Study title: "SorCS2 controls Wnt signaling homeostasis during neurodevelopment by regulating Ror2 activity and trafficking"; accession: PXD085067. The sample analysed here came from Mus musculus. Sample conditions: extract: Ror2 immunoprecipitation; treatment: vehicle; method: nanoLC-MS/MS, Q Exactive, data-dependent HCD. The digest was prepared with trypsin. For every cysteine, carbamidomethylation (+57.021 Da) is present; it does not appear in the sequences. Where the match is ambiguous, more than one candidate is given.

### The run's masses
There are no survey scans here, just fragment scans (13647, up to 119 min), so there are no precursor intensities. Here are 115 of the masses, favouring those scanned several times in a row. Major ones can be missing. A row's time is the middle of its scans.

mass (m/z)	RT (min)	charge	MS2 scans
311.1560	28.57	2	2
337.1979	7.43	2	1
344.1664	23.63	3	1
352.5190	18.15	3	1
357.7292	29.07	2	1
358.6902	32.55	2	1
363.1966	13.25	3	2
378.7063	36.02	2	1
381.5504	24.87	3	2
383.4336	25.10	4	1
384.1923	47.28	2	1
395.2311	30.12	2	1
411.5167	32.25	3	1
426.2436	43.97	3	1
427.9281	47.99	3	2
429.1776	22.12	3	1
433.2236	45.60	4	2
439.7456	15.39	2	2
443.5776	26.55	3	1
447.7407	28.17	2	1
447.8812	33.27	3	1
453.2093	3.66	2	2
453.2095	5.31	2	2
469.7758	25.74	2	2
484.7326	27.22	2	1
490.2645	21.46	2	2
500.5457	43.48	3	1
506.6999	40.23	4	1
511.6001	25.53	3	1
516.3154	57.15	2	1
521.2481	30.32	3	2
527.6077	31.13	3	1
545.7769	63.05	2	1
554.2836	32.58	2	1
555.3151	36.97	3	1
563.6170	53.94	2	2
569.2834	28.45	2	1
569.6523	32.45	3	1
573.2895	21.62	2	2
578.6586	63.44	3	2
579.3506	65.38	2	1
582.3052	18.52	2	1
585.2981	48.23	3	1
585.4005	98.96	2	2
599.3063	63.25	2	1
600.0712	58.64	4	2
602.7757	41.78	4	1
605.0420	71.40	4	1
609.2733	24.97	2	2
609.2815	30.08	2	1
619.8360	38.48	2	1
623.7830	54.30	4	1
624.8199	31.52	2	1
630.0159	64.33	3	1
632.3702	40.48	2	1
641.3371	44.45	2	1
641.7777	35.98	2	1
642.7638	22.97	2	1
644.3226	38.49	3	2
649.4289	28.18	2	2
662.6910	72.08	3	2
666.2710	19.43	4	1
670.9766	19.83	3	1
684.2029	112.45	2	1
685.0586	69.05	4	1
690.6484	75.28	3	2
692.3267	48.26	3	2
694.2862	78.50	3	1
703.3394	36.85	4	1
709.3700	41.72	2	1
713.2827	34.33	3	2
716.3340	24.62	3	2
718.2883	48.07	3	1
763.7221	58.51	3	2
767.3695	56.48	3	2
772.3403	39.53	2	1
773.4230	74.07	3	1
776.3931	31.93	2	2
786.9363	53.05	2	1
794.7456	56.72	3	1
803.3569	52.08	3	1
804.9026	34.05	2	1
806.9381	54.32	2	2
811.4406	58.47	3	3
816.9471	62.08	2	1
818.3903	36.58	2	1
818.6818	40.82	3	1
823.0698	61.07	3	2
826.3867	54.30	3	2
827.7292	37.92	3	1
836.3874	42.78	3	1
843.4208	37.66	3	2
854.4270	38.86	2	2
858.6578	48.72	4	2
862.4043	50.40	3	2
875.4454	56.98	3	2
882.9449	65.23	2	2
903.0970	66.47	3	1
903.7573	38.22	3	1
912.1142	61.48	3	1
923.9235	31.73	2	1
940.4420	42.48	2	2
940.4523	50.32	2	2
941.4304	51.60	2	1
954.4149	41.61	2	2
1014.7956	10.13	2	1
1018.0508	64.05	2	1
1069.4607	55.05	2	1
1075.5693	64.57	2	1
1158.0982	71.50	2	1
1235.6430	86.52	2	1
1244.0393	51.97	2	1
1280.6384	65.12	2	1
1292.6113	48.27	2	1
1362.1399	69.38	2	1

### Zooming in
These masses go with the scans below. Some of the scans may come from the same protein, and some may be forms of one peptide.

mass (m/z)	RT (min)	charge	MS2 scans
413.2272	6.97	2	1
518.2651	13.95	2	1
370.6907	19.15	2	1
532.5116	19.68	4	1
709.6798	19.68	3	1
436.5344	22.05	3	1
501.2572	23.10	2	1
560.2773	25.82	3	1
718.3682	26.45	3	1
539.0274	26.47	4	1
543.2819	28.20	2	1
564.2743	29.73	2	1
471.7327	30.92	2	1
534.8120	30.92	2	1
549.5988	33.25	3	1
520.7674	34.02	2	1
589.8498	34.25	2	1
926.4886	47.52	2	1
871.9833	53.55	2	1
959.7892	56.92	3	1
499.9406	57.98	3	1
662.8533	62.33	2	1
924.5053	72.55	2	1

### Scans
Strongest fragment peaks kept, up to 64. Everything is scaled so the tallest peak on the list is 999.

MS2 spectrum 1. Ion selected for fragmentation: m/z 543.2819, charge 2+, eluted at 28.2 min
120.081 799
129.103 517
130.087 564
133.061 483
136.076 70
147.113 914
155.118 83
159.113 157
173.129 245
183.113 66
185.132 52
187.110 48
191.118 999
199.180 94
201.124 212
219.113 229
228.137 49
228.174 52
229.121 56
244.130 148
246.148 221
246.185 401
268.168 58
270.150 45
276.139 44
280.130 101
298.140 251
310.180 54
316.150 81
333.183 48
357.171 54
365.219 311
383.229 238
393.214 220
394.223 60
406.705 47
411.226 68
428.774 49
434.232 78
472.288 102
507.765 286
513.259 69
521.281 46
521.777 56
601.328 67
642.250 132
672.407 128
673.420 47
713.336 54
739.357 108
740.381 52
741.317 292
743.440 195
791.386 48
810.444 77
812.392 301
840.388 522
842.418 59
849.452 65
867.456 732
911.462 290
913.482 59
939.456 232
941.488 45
Possible peptides: {"AFGGGTEVVVK and a sodium ion in place of a proton (+21.982 Da), position not fixed by the fragments": "90%"}
Assigned peaks:
immonium F 120.081
y1-H2O 129.103
y1-NH3 130.087
y1 147.113
a2 191.118
b2 219.113
y2 246.185
y9 2+ 434.232
y10 2+ 507.765
b7 642.250
b8 741.317
a9 812.392
b9 840.388
y9-H2O 849.452
y9 867.456
a10 911.462
b10 939.456

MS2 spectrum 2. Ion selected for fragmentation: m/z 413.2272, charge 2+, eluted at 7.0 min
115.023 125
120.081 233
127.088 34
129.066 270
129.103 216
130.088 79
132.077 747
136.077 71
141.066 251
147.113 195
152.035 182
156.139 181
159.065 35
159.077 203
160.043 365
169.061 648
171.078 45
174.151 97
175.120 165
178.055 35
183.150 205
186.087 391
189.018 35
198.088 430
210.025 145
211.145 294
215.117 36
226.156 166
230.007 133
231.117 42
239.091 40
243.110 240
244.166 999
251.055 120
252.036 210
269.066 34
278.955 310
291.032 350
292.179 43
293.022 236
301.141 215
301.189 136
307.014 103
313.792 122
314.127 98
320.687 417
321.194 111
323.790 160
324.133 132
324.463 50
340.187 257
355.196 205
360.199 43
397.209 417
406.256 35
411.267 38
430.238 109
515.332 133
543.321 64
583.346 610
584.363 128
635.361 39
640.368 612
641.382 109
Possible peptides: {"QGLPGPEK": "60%", "GQLPGPEK": "10%", "QGLPGEPK": "5%"}
Two adjacent residues could be the other way round.
Source protein: SH3 and multiple ankyrin repeat domains protein 3 (Shank3, Q4ACU6), if the peptide is right
Assigned peaks under the best match:
y1-H2O 129.103
y1-NH3 130.088
y1 147.113
b2-NH3 169.061
b2 186.087
y6 2+ 320.687
y3-H2O 355.196
y6 640.368

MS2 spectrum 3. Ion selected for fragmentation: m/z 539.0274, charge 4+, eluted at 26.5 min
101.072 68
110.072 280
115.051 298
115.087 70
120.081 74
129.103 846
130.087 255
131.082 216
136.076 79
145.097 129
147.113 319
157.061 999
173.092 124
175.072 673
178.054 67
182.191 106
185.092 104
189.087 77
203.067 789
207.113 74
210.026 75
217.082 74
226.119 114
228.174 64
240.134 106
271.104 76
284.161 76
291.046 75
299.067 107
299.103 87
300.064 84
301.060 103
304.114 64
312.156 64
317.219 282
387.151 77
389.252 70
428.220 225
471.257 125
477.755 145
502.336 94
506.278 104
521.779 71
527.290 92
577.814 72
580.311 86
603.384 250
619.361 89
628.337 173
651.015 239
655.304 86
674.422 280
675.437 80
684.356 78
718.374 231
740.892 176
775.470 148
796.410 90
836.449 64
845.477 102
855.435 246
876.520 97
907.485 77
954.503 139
Possible peptides: {"SDGGVKEPQTTVVHNATDGIK": "99%"}
Source protein: a variant or close relative of Calcium/calmodulin-dependent protein kinase type II subunit gamma (Camk2g, Q923T9)
Assigned peaks:
immonium Q 101.072
immonium H 110.072
int(GG) 115.051
y1-H2O 129.103
y1-NH3 130.087
int(AT-CO) 145.097
y1 147.113
int(AT) 173.092
a2 175.072
int(TD-CO) 189.087
b2 203.067
int(TD) 217.082
int(PQ) 226.119
b4-H2O 299.103
y3 317.219
y8 2+ 428.220
y9 2+ 477.755
y10 2+ 527.290
y11 2+ 577.814
y12 2+ 628.337
y19 3+ 651.015
b7-H2O 655.304
y7 718.374
y14 2+ 740.892
y15-H2O 2+ 796.410
y8 855.435
y9 954.503

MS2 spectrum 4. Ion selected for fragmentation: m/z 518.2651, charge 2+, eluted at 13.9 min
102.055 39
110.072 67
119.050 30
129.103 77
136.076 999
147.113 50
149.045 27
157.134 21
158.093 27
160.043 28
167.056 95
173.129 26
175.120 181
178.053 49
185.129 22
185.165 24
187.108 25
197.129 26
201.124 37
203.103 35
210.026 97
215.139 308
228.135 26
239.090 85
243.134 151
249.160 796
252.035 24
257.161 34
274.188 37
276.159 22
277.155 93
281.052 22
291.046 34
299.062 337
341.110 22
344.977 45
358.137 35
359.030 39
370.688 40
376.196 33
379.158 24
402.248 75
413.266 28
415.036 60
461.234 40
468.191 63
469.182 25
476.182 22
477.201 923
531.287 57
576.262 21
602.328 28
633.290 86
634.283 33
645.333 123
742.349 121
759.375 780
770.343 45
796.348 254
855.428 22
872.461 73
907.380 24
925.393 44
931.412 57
Possible peptides: {"YLQNDNLR": "80%"}
Source protein: Myosin-IIIa (Myo3a, Q8K3H5), if the peptide is right
Assigned peaks:
immonium Y 136.076
y1-NH3 158.093
y1 175.120
int(NL) 228.135
a2 249.160
b2 277.155
int(QND) 358.137
y3 402.248
b5 634.283
y6-NH3 742.349
y6 759.375
y7-NH3 855.428
y7 872.461

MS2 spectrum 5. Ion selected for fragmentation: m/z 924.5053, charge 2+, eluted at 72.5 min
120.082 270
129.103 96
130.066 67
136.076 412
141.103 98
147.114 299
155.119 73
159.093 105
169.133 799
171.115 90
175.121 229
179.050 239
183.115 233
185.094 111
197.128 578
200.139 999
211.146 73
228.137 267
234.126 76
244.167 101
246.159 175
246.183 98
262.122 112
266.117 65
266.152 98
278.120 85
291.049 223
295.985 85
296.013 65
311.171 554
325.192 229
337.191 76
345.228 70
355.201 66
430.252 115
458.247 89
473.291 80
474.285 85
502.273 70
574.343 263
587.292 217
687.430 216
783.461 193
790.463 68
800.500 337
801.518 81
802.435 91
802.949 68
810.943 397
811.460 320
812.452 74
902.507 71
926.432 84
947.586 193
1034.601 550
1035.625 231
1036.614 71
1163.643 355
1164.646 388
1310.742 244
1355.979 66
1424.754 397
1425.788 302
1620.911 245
Possible peptides: {"NLPVNFESFLLTQVAR": "99%"}
Source protein: Double-stranded RNA-binding protein Staufen homolog 1 (Stau1, Q3UKX3)
Assigned peaks:
immonium F 120.082
y1 175.121
a2 200.139
b2 228.137
y2 246.159
b3 325.192
y3 345.228
int(PVNF) 458.247
y4 473.291
y8 2+ 474.285
y5 574.343
int(PVNFE) 587.292
y6 687.430
y7-NH3 783.461
y7 800.500
y14-NH3 2+ 802.435
y14 2+ 810.943
y8 947.586
y9 1034.601
y10 1163.643
y10 M+1 1164.646
y11 1310.742
y12 1424.754
y14 1620.911

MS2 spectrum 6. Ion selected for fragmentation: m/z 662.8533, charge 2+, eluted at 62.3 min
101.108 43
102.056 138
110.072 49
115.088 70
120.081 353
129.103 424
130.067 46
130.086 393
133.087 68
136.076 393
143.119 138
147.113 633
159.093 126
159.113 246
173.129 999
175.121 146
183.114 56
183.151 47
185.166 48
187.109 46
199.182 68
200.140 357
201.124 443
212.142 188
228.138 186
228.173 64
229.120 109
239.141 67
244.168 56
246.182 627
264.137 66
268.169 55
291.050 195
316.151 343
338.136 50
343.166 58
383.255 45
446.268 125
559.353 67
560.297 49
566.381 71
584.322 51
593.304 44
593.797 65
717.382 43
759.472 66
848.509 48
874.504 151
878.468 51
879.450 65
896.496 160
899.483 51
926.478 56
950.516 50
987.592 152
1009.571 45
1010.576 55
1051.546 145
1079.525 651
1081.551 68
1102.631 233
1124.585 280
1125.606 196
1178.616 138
Possible peptides: {"SLDLDSIIAEVK with a sodium ion in place of a proton (+21.982 Da) (unlocalised)": "90%"}
Source protein: Keratin, type II cytoskeletal 1 (KRT1, P04264, Homo sapiens) (or a close relative), a common contaminant
Assigned peaks:
immonium K 101.108
immonium E 102.056
y1-H2O 129.103
y1-NH3 130.086
y1 147.113
a2 173.129
b2-H2O 183.114
b2 201.124
y2-H2O 228.173
int(LD) 229.120
y2 246.182
int(LDS) 316.151
b3 338.136
y4 446.268
y5 559.353
y7 759.472
y8 874.504
b8 879.450
y9 987.592
b10 1079.525
y10 1124.585
b11 1178.616

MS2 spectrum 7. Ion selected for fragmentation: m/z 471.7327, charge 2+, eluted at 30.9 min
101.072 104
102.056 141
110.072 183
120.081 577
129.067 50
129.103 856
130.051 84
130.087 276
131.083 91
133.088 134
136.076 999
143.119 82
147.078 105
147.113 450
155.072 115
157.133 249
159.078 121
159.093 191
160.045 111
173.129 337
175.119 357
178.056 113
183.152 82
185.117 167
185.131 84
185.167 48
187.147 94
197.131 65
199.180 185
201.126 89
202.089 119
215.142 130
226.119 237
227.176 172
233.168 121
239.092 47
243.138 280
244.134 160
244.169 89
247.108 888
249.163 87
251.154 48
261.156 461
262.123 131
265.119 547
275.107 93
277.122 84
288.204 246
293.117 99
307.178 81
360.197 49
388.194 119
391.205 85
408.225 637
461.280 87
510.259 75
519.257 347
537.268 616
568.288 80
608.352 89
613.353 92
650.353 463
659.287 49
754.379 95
Possible peptides: {"EYLEFNK": "99%"}
Source protein: Centrosomal protein 20 (Cep20, Q9CZS3)
Assigned peaks:
a1 102.056
immonium F 120.081
y1-H2O 129.103
y1-NH3 130.087
immonium Y 136.076
y1 147.113
y2 261.156
a2 265.119
b2 293.117
y3 408.225
y4-H2O 519.257
y4 537.268
y5 650.353

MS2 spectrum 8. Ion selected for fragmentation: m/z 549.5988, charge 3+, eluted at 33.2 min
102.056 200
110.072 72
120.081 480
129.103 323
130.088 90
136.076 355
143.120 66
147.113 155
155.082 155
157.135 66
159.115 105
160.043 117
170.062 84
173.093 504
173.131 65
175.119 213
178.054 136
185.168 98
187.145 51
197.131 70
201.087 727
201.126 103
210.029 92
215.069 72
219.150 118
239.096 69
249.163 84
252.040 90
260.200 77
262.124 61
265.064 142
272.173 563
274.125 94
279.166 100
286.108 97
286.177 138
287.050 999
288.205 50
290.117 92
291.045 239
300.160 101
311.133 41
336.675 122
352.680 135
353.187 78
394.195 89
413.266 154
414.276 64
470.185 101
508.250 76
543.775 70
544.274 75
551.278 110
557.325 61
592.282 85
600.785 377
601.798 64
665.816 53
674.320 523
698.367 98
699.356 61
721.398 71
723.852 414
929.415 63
Possible peptides: {"AEVFNALDDDREPR": "99%"}
Source protein: Centrosomal protein 20 (Cep20, Q9CZS3)
Assigned peaks:
immonium E 102.056
immonium F 120.081
a2 173.093
y1 175.119
b2 201.087
y2 272.173
y4 2+ 279.166
b3 300.160
y5 2+ 336.675
y6 2+ 394.195
y8 2+ 508.250
y4 557.325
y10-NH3 2+ 592.282
y10 2+ 600.785
y11-NH3 2+ 665.816
y11 2+ 674.320
y12 2+ 723.852

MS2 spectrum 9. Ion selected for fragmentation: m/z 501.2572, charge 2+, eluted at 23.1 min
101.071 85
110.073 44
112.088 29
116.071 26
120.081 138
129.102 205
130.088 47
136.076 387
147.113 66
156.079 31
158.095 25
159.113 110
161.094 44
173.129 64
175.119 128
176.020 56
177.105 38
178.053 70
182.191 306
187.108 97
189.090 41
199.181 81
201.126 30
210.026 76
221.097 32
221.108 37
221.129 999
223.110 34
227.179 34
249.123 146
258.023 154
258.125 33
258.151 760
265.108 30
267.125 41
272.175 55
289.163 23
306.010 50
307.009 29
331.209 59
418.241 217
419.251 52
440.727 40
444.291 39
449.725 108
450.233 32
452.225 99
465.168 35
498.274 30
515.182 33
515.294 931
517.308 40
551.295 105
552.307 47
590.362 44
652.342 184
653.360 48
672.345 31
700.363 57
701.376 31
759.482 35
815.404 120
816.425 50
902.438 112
Possible peptides: {"VSYTVYNR": "99%"}
Source protein: Autophagy-related protein 13 (Atg13, Q91YI1)
Assigned peaks:
immonium R-NH3 112.088
immonium Y 136.076
y1-NH3 158.095
a2 159.113
y1 175.119
b2 187.108
y2 289.163
y3 452.225
y4 551.295
y5 652.342
y6 815.404
y7 902.438

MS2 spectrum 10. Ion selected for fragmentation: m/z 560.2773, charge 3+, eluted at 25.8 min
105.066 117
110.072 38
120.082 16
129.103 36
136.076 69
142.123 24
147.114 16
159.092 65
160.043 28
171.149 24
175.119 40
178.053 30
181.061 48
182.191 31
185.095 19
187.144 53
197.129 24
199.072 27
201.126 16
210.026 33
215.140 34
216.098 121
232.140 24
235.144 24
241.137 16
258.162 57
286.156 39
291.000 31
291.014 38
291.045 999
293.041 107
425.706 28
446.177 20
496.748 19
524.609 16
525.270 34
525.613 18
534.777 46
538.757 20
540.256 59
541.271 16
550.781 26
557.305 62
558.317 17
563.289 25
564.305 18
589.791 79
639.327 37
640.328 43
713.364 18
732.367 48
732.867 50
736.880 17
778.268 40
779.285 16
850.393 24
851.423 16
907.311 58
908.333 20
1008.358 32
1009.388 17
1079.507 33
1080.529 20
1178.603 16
Possible peptides: {"SQWVVSAAHCYKSR": "99%"}
Source protein: Trypsin (P00761, Sus scrofa), a common contaminant
Assigned peaks:
immonium H 110.072
immonium Y 136.076
immonium W 159.092
y1 175.119
b2-NH3 199.072
b2 216.098
y6 2+ 425.706
y8 2+ 496.748
y9 2+ 540.256
y10 2+ 589.791
y11 2+ 639.327
y12 2+ 732.367
y12 2+ M+1 732.867
y6 850.393
y9 1079.507

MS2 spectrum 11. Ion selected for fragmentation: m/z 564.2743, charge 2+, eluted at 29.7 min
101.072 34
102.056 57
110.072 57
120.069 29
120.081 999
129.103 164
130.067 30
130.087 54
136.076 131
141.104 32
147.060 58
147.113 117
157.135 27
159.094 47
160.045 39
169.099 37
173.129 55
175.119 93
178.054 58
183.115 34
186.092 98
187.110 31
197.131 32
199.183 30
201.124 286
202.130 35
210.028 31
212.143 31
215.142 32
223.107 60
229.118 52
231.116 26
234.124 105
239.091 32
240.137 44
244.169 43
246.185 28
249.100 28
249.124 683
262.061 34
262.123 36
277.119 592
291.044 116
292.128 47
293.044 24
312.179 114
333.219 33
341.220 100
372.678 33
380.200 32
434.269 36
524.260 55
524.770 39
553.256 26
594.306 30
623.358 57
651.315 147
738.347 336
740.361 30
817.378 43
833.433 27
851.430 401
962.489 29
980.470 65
Possible peptides: {"FELSGCTSVK": "99%"}
Source protein: CCN family member 2 (Ccn2, P29268)
Assigned peaks:
immonium E 102.056
immonium F 120.081
y1-H2O 129.103
y1-NH3 130.087
y1 147.113
int(LS-CO) 173.129
int(LS-H2O) 183.115
int(LS) 201.124
int(LS) M+1 202.130
y2 246.185
a2 249.124
b2 277.119
y3 333.219
y6 651.315
y7 738.347
y8 851.430
y9 980.470

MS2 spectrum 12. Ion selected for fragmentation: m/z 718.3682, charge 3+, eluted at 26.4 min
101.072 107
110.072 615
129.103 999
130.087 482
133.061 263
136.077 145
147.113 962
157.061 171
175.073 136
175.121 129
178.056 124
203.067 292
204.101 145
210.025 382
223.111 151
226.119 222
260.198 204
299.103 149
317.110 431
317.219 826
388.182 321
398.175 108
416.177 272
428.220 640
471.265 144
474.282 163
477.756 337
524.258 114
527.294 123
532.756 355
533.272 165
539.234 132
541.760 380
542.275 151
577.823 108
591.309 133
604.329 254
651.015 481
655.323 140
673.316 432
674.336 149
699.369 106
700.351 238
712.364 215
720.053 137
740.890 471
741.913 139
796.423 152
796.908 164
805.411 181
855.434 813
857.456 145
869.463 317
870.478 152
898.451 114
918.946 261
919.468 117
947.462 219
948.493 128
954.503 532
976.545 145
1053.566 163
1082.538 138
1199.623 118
The same neutral mass as scan 3, at another charge and at about the same time. The peaks in common include scan 3's y3, y8, y8 2+, y9, y9 2+, y10 2+, y14 2+ and y19 3+.
Possible peptides: {"SDGGVKEPQTTVVHNATDGIK": "99%"}
Source protein: a variant or close relative of Calcium/calmodulin-dependent protein kinase type II subunit gamma (Camk2g, Q923T9)
Assigned peaks:
immonium Q 101.072
immonium H 110.072
y1-H2O 129.103
y1-NH3 130.087
y1 147.113
a2 175.073
b2 203.067
int(PQ) 226.119
y2 260.198
b4-H2O 299.103
b4 317.110
y3 317.219
a5 388.182
b5 416.177
y8 2+ 428.220
y9 2+ 477.756
y10 2+ 527.294
b11-H2O 2+ 541.760
y6 604.329
y19 3+ 651.015
b7 673.316
precursor-H2O 3+ 712.364
y14 2+ 740.890
y15-NH3 2+ 796.908
y15 2+ 805.411
y8 855.434
y16 2+ 869.463
b18 2+ 918.946
b19 2+ 947.462
y9 954.503
y10 1053.566

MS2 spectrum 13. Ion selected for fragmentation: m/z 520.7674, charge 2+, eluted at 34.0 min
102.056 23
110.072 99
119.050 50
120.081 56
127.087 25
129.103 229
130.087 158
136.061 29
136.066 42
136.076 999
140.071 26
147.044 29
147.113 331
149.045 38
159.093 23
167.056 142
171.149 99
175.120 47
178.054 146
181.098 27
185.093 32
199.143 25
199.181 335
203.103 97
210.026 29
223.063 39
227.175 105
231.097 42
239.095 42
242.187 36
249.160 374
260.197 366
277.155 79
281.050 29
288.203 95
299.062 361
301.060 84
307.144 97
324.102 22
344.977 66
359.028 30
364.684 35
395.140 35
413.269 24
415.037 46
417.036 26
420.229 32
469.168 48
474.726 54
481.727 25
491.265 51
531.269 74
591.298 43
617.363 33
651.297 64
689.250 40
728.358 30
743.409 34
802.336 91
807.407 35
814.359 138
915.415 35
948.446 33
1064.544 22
Possible peptides: {"LLYCALCK": "99%"}
Source protein: Zinc finger protein 385A (Znf385a, Q8VD12)
Assigned peaks:
y1-H2O 129.103
y1-NH3 130.087
immonium Y 136.076
y1 147.113
a2 199.181
b2 227.175
y2 307.144
int(YCA) 395.140
y3 420.229
y4 491.265
y5 651.297
y6 814.359

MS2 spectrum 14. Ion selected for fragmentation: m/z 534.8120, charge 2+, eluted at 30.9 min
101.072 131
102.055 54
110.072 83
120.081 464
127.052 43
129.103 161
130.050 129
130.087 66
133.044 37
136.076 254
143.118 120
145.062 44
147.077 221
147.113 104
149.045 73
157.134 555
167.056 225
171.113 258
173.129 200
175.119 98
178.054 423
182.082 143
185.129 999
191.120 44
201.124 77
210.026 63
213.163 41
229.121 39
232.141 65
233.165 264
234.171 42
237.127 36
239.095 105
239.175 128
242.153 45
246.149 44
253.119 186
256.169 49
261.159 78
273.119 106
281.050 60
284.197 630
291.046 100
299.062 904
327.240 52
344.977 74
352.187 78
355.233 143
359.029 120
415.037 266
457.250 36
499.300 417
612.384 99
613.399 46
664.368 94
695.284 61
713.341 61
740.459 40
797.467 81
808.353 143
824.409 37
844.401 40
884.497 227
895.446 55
Possible peptides: {"ALSGQLPAVGR": "99%"}
Source protein: Autophagy-related protein 13 (Atg13, Q91YI1)
Assigned peaks:
immonium Q 101.072
a2 157.134
y1 175.119
b2 185.129
y2 232.141
int(SGQ) 273.119
y5 499.300
y6 612.384
y8 797.467
y9 884.497

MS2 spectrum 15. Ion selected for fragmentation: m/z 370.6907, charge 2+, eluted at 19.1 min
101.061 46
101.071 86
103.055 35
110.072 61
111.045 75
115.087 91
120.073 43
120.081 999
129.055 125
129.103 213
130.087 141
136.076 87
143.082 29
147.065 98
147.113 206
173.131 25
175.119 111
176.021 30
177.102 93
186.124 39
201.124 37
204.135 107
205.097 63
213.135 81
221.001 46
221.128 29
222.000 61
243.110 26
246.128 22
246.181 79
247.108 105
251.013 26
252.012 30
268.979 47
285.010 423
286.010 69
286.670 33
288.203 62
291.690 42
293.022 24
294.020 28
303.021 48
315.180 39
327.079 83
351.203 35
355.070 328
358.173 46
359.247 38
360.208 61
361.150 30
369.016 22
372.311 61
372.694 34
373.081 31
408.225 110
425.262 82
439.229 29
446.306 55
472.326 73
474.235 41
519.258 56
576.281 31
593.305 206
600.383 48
Possible peptides: {"FGQGFGK": "99%"}
Source protein: STING ER exit protein (Steep1, Q8VDP2)
Assigned peaks:
immonium Q 101.071
immonium F 120.081
y1-H2O 129.103
y1-NH3 130.087
y1 147.113
a2 177.102
y2-H2O 186.124
y2 204.135
b2 205.097
int(GQG) 243.110
y3 351.203
y4 408.225
y5-NH3 519.258
y6-NH3 576.281
y6 593.305

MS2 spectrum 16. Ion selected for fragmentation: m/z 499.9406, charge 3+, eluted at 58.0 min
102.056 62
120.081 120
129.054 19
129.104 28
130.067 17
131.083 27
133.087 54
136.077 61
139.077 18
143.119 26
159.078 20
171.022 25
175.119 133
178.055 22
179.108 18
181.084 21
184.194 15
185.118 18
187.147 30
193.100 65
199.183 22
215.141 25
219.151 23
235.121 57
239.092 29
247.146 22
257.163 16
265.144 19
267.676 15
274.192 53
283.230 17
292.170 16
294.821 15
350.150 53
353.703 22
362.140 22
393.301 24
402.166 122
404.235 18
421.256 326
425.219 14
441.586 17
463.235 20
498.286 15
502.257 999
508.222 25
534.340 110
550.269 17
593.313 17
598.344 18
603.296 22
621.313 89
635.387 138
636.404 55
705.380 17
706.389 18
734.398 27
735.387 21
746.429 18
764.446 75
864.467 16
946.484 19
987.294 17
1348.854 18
Possible peptides: {"ASPHDILETIFVR": "99%"}
Source protein: Autophagy-related protein 13 (Atg13, Q91YI1)
Assigned peaks:
immonium E 102.056
immonium F 120.081
a2 131.083
b2 159.078
y1 175.119
y2-NH3 257.163
y4 2+ 267.676
y2 274.192
int(PHD) 350.150
y3-NH3 404.235
y3 421.256
int(PHDI) 463.235
b5 508.222
y4 534.340
a6 593.313
b6-H2O 603.296
b6 621.313
y5 635.387
y12-NH3 2+ 705.380
b7 734.398
y6-H2O 746.429
y6 764.446
b9-H2O 946.484

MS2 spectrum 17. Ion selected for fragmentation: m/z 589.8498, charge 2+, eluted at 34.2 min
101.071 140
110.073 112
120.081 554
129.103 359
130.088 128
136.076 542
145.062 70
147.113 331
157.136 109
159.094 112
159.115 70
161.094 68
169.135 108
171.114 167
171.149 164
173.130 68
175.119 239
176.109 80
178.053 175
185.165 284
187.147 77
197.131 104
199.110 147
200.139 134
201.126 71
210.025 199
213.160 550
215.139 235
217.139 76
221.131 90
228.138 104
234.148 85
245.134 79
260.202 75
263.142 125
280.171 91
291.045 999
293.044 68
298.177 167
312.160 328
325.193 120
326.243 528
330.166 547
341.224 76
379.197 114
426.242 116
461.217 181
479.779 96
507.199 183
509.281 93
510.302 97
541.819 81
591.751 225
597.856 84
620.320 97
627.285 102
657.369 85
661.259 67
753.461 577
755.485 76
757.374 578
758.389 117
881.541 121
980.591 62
Possible peptides: {"TPVQPASLPLR": "90%"}
Source protein: Tastin (Troap, B7ZNG4)
Assigned peaks:
immonium Q 101.071
a2 171.114
y1 175.119
b2 199.110
b3-H2O 280.171
b3 298.177
b4 426.242
y7 753.461
y9 980.591

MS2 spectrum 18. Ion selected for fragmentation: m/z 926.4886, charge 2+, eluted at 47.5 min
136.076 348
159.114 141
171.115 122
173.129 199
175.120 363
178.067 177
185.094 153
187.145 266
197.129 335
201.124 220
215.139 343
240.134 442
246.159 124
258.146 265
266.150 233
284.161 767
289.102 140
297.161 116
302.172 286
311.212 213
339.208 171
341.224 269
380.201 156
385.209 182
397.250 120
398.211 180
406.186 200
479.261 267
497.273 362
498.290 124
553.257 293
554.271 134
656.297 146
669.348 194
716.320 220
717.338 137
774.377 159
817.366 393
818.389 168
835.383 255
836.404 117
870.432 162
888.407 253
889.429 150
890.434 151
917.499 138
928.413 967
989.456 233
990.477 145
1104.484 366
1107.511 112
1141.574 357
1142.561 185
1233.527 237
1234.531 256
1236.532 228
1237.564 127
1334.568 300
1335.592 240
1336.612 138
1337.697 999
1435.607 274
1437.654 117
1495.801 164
Possible peptides: {"VGTVGTPVGTLTLSCAYR": "60%"}
Source protein: Autophagy-related protein 13 (Atg13, Q91YI1), if the peptide is right
Assigned peaks:
immonium Y 136.076
y1 175.120
b3-H2O 240.134
b3 258.146
int(TLS-H2O) 284.161
int(TLS) 302.172
b4-H2O 339.208
b6-H2O 497.273
y12 2+ 669.348
y10 1141.574
y12 1337.697

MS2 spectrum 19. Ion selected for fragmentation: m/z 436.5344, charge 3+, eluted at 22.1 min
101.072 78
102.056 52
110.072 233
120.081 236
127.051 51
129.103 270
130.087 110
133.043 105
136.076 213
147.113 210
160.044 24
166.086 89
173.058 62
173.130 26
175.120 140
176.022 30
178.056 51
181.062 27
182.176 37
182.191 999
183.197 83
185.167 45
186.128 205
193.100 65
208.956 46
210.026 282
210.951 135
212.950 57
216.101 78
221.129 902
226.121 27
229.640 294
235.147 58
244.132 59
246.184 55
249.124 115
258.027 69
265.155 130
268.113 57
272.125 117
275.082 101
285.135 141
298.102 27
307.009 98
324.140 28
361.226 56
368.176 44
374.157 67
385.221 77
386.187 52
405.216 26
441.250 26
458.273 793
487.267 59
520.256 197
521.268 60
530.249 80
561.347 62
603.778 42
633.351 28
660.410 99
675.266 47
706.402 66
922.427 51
Possible peptides: {"TFHCEICNVK": "99%"}
Source protein: Zinc finger protein 385A (Znf385a, Q8VD12)
Assigned peaks:
immonium E 102.056
immonium H 110.072
immonium F 120.081
y1-H2O 129.103
y1-NH3 130.087
immonium C(cam) 133.043
y1 147.113
a2 221.129
y2 246.184
b2 249.124
b3-H2O 368.176
b3 386.187
y4 520.256
y8 2+ 530.249
y9 2+ 603.778
y5 633.351
b5 675.266
y7 922.427

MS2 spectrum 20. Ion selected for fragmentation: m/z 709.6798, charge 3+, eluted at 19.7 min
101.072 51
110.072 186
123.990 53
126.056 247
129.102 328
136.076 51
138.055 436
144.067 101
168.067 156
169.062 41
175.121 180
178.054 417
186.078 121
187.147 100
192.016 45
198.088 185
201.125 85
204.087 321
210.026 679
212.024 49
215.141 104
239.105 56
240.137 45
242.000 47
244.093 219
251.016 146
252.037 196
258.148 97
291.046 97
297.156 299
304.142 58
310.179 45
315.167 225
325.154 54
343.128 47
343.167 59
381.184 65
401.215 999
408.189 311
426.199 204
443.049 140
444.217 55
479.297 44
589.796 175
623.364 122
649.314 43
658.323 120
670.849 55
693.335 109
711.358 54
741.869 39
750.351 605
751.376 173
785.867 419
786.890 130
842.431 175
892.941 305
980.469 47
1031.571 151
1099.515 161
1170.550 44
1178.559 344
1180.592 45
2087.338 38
Possible peptides: {"EGGVTLAPSHPTHGAQADPER": "99%"}
Source protein: Autophagy-related protein 13 (Atg13, Q91YI1)
Assigned peaks:
immonium Q 101.072
immonium H 110.072
b2-H2O 169.062
y1 175.121
int(GVT-H2O) 240.137
b3 244.093
int(GVT) 258.148
a4 315.167
b4-H2O 325.154
b4 343.167
y3 401.215
b5-H2O 426.199
b5 444.217
y12-H2O 2+ 649.314
y12 2+ 658.323
y14 2+ 750.351
y15 2+ 785.867
y17 2+ 892.941
y9 980.469
y11 1178.559

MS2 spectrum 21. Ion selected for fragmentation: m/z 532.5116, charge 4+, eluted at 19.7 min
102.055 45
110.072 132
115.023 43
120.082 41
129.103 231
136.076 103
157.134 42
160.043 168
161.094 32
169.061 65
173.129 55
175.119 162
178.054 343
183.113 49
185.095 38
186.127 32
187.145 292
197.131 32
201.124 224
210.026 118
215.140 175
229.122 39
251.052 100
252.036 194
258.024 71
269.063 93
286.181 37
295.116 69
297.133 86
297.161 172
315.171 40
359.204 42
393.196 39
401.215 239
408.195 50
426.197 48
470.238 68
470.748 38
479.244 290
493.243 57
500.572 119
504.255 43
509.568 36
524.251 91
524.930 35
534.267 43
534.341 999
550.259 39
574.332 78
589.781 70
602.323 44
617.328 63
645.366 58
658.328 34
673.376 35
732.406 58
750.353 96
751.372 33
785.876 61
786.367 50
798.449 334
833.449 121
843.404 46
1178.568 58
The same neutral mass as scan 20, in a different charge state and at about the same time. The peaks in common include that scan's y1, y3, y11, y14 2+ and y15 2+.
Possible peptides: {"EGGVTLAPSHPTHGAQADPER": "90%"}
Source protein: Autophagy-related protein 13 (Atg13, Q91YI1)
Assigned peaks:
a1 102.055
immonium H 110.072
b2-H2O 169.061
y1 175.119
y3 401.215
b5-H2O 426.197
y14 3+ 500.572
y15 3+ 524.251
y11 2+ 589.781
y14 2+ 750.353
y15 2+ 785.876
y7 786.367
y8 843.404
y11 1178.568

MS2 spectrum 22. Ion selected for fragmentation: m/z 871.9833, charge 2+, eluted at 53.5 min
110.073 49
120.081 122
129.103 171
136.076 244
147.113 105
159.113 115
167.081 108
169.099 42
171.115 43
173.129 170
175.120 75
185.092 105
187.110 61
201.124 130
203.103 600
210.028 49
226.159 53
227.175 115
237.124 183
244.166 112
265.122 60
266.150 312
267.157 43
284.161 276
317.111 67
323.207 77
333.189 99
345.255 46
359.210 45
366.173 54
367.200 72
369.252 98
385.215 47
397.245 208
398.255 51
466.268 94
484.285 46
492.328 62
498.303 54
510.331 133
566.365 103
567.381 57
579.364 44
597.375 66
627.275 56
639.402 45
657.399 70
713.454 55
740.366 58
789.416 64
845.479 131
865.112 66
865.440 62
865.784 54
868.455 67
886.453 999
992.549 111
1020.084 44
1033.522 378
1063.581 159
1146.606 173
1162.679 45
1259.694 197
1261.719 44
Possible peptides: {"VTPSVILFPPSSEELK": "90%"}
Assigned peaks:
immonium F 120.081
y1-H2O 129.103
y1 147.113
a2 173.129
b2 201.124
int(PSV-H2O) 266.150
int(PSV) 284.161
b4-H2O 367.200
int(PSVI) 397.245
b5-H2O 466.268
int(PSVIL) 510.331
int(PSVILF) 657.399
y8 886.453
y9 1033.522
y10 1146.606
y11 1259.694

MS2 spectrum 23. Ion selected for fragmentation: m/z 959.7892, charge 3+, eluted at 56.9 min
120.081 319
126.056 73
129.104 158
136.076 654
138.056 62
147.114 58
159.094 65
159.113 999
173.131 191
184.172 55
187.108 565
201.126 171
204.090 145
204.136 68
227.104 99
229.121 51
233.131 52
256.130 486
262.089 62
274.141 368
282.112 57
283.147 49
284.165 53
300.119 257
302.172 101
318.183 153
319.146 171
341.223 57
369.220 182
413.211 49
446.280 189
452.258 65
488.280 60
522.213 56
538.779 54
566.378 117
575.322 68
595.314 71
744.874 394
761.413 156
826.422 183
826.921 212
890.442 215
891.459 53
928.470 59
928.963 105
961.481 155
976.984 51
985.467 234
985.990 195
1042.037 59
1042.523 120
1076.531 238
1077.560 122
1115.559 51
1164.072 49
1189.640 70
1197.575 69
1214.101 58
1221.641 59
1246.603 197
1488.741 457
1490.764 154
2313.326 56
Possible peptides: {"SVSLTCM(+15.99)INGFYPSDISVEWEKNGK": "99%"}
Assigned peaks:
immonium F 120.081
y1-H2O 129.104
immonium Y 136.076
y1 147.114
immonium W 159.094
a2 159.113
int(SL-CO) 173.131
b2 187.108
int(SL) 201.126
y2 204.136
int(DI) 229.121
b3-H2O 256.130
int(TC) 262.089
b3 274.141
int(PSD-H2O) 282.112
int(SLT-H2O) 284.165
int(PSD) 300.119
int(SLT) 302.172
y3 318.183
b4-H2O 369.220
y4 446.280
b5 488.280
y9 2+ 538.779
y5 575.322
y10 2+ 595.314
y13 2+ 744.874
y6 761.413
y14 2+ 826.422
y14 2+ M+1 826.921
y7 890.442
y16 2+ 928.470
y16 2+ M+1 928.963
y17 2+ 985.467
y18 2+ 1042.037
y9 1076.531
y10 1189.640
y13 1488.741

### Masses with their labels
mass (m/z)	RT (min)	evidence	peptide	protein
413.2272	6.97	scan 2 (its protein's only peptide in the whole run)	QGLPGPEK (uncertain)	Shank3, if the peptide is right (rests on one peptide)
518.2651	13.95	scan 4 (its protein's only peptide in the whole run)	YLQNDNLR (uncertain)	Myo3a, if the peptide is right (rests on one peptide)
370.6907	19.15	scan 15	FGQGFGK	Steep1
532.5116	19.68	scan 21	EGGVTLAPSHPTHGAQADPER	Atg13
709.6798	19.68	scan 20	EGGVTLAPSHPTHGAQADPER	Atg13
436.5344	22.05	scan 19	TFHCEICNVK	Znf385a
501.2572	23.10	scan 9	VSYTVYNR	Atg13
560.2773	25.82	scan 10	SQWVVSAAHCYKSR	Trypsin (P00761) of Sus scrofa, a contaminant
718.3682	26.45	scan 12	SDGGVKEPQTTVVHNATDGIK	a variant or close relative of Camk2g
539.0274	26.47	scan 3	SDGGVKEPQTTVVHNATDGIK	a variant or close relative of Camk2g
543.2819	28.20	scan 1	AFGGGTEVVVK with a sodium ion in place of a proton (+21.982 Da); the site is not settled	-
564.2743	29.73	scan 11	FELSGCTSVK	Ccn2
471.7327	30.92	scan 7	EYLEFNK	Cep20
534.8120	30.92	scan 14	ALSGQLPAVGR	Atg13
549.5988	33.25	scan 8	AEVFNALDDDREPR	Cep20
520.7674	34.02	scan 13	LLYCALCK	Znf385a
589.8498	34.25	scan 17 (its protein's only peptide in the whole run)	TPVQPASLPLR	Troap (rests on one peptide)
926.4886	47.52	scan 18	VGTVGTPVGTLTLSCAYR (uncertain)	Atg13, if the peptide is right
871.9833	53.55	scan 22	VTPSVILFPPSSEELK	-
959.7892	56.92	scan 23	SVSLTCM(+15.99)INGFYPSDISVEWEKNGK	-
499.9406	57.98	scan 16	ASPHDILETIFVR	Atg13
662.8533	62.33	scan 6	SLDLDSIIAEVK, carrying a sodium ion in place of a proton (+21.982 Da) at an undetermined site	KRT1 of Homo sapiens (or a close relative), a contaminant
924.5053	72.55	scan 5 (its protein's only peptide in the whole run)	NLPVNFESFLLTQVAR	Stau1 (rests on one peptide)

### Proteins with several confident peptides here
- Scans 7 and 8: 2 peptides of Centrosomal protein 20 (Cep20, Q9CZS3). These scans cover residues 30-43 and 59-65 of its 174 residues.
- Scans 9, 14, 16, 20 and 21: 4 peptides of Autophagy-related protein 13 (Atg13, Q91YI1). These scans cover residues 68-78, 113-120, 306-326 and 359-371 of its 516 residues. Scan 18 may belong here too.
- Scans 13 and 19: 2 peptides of Zinc finger protein 385A (Znf385a, Q8VD12). These scans cover residues 200-207 and 260-269 of its 386 residues.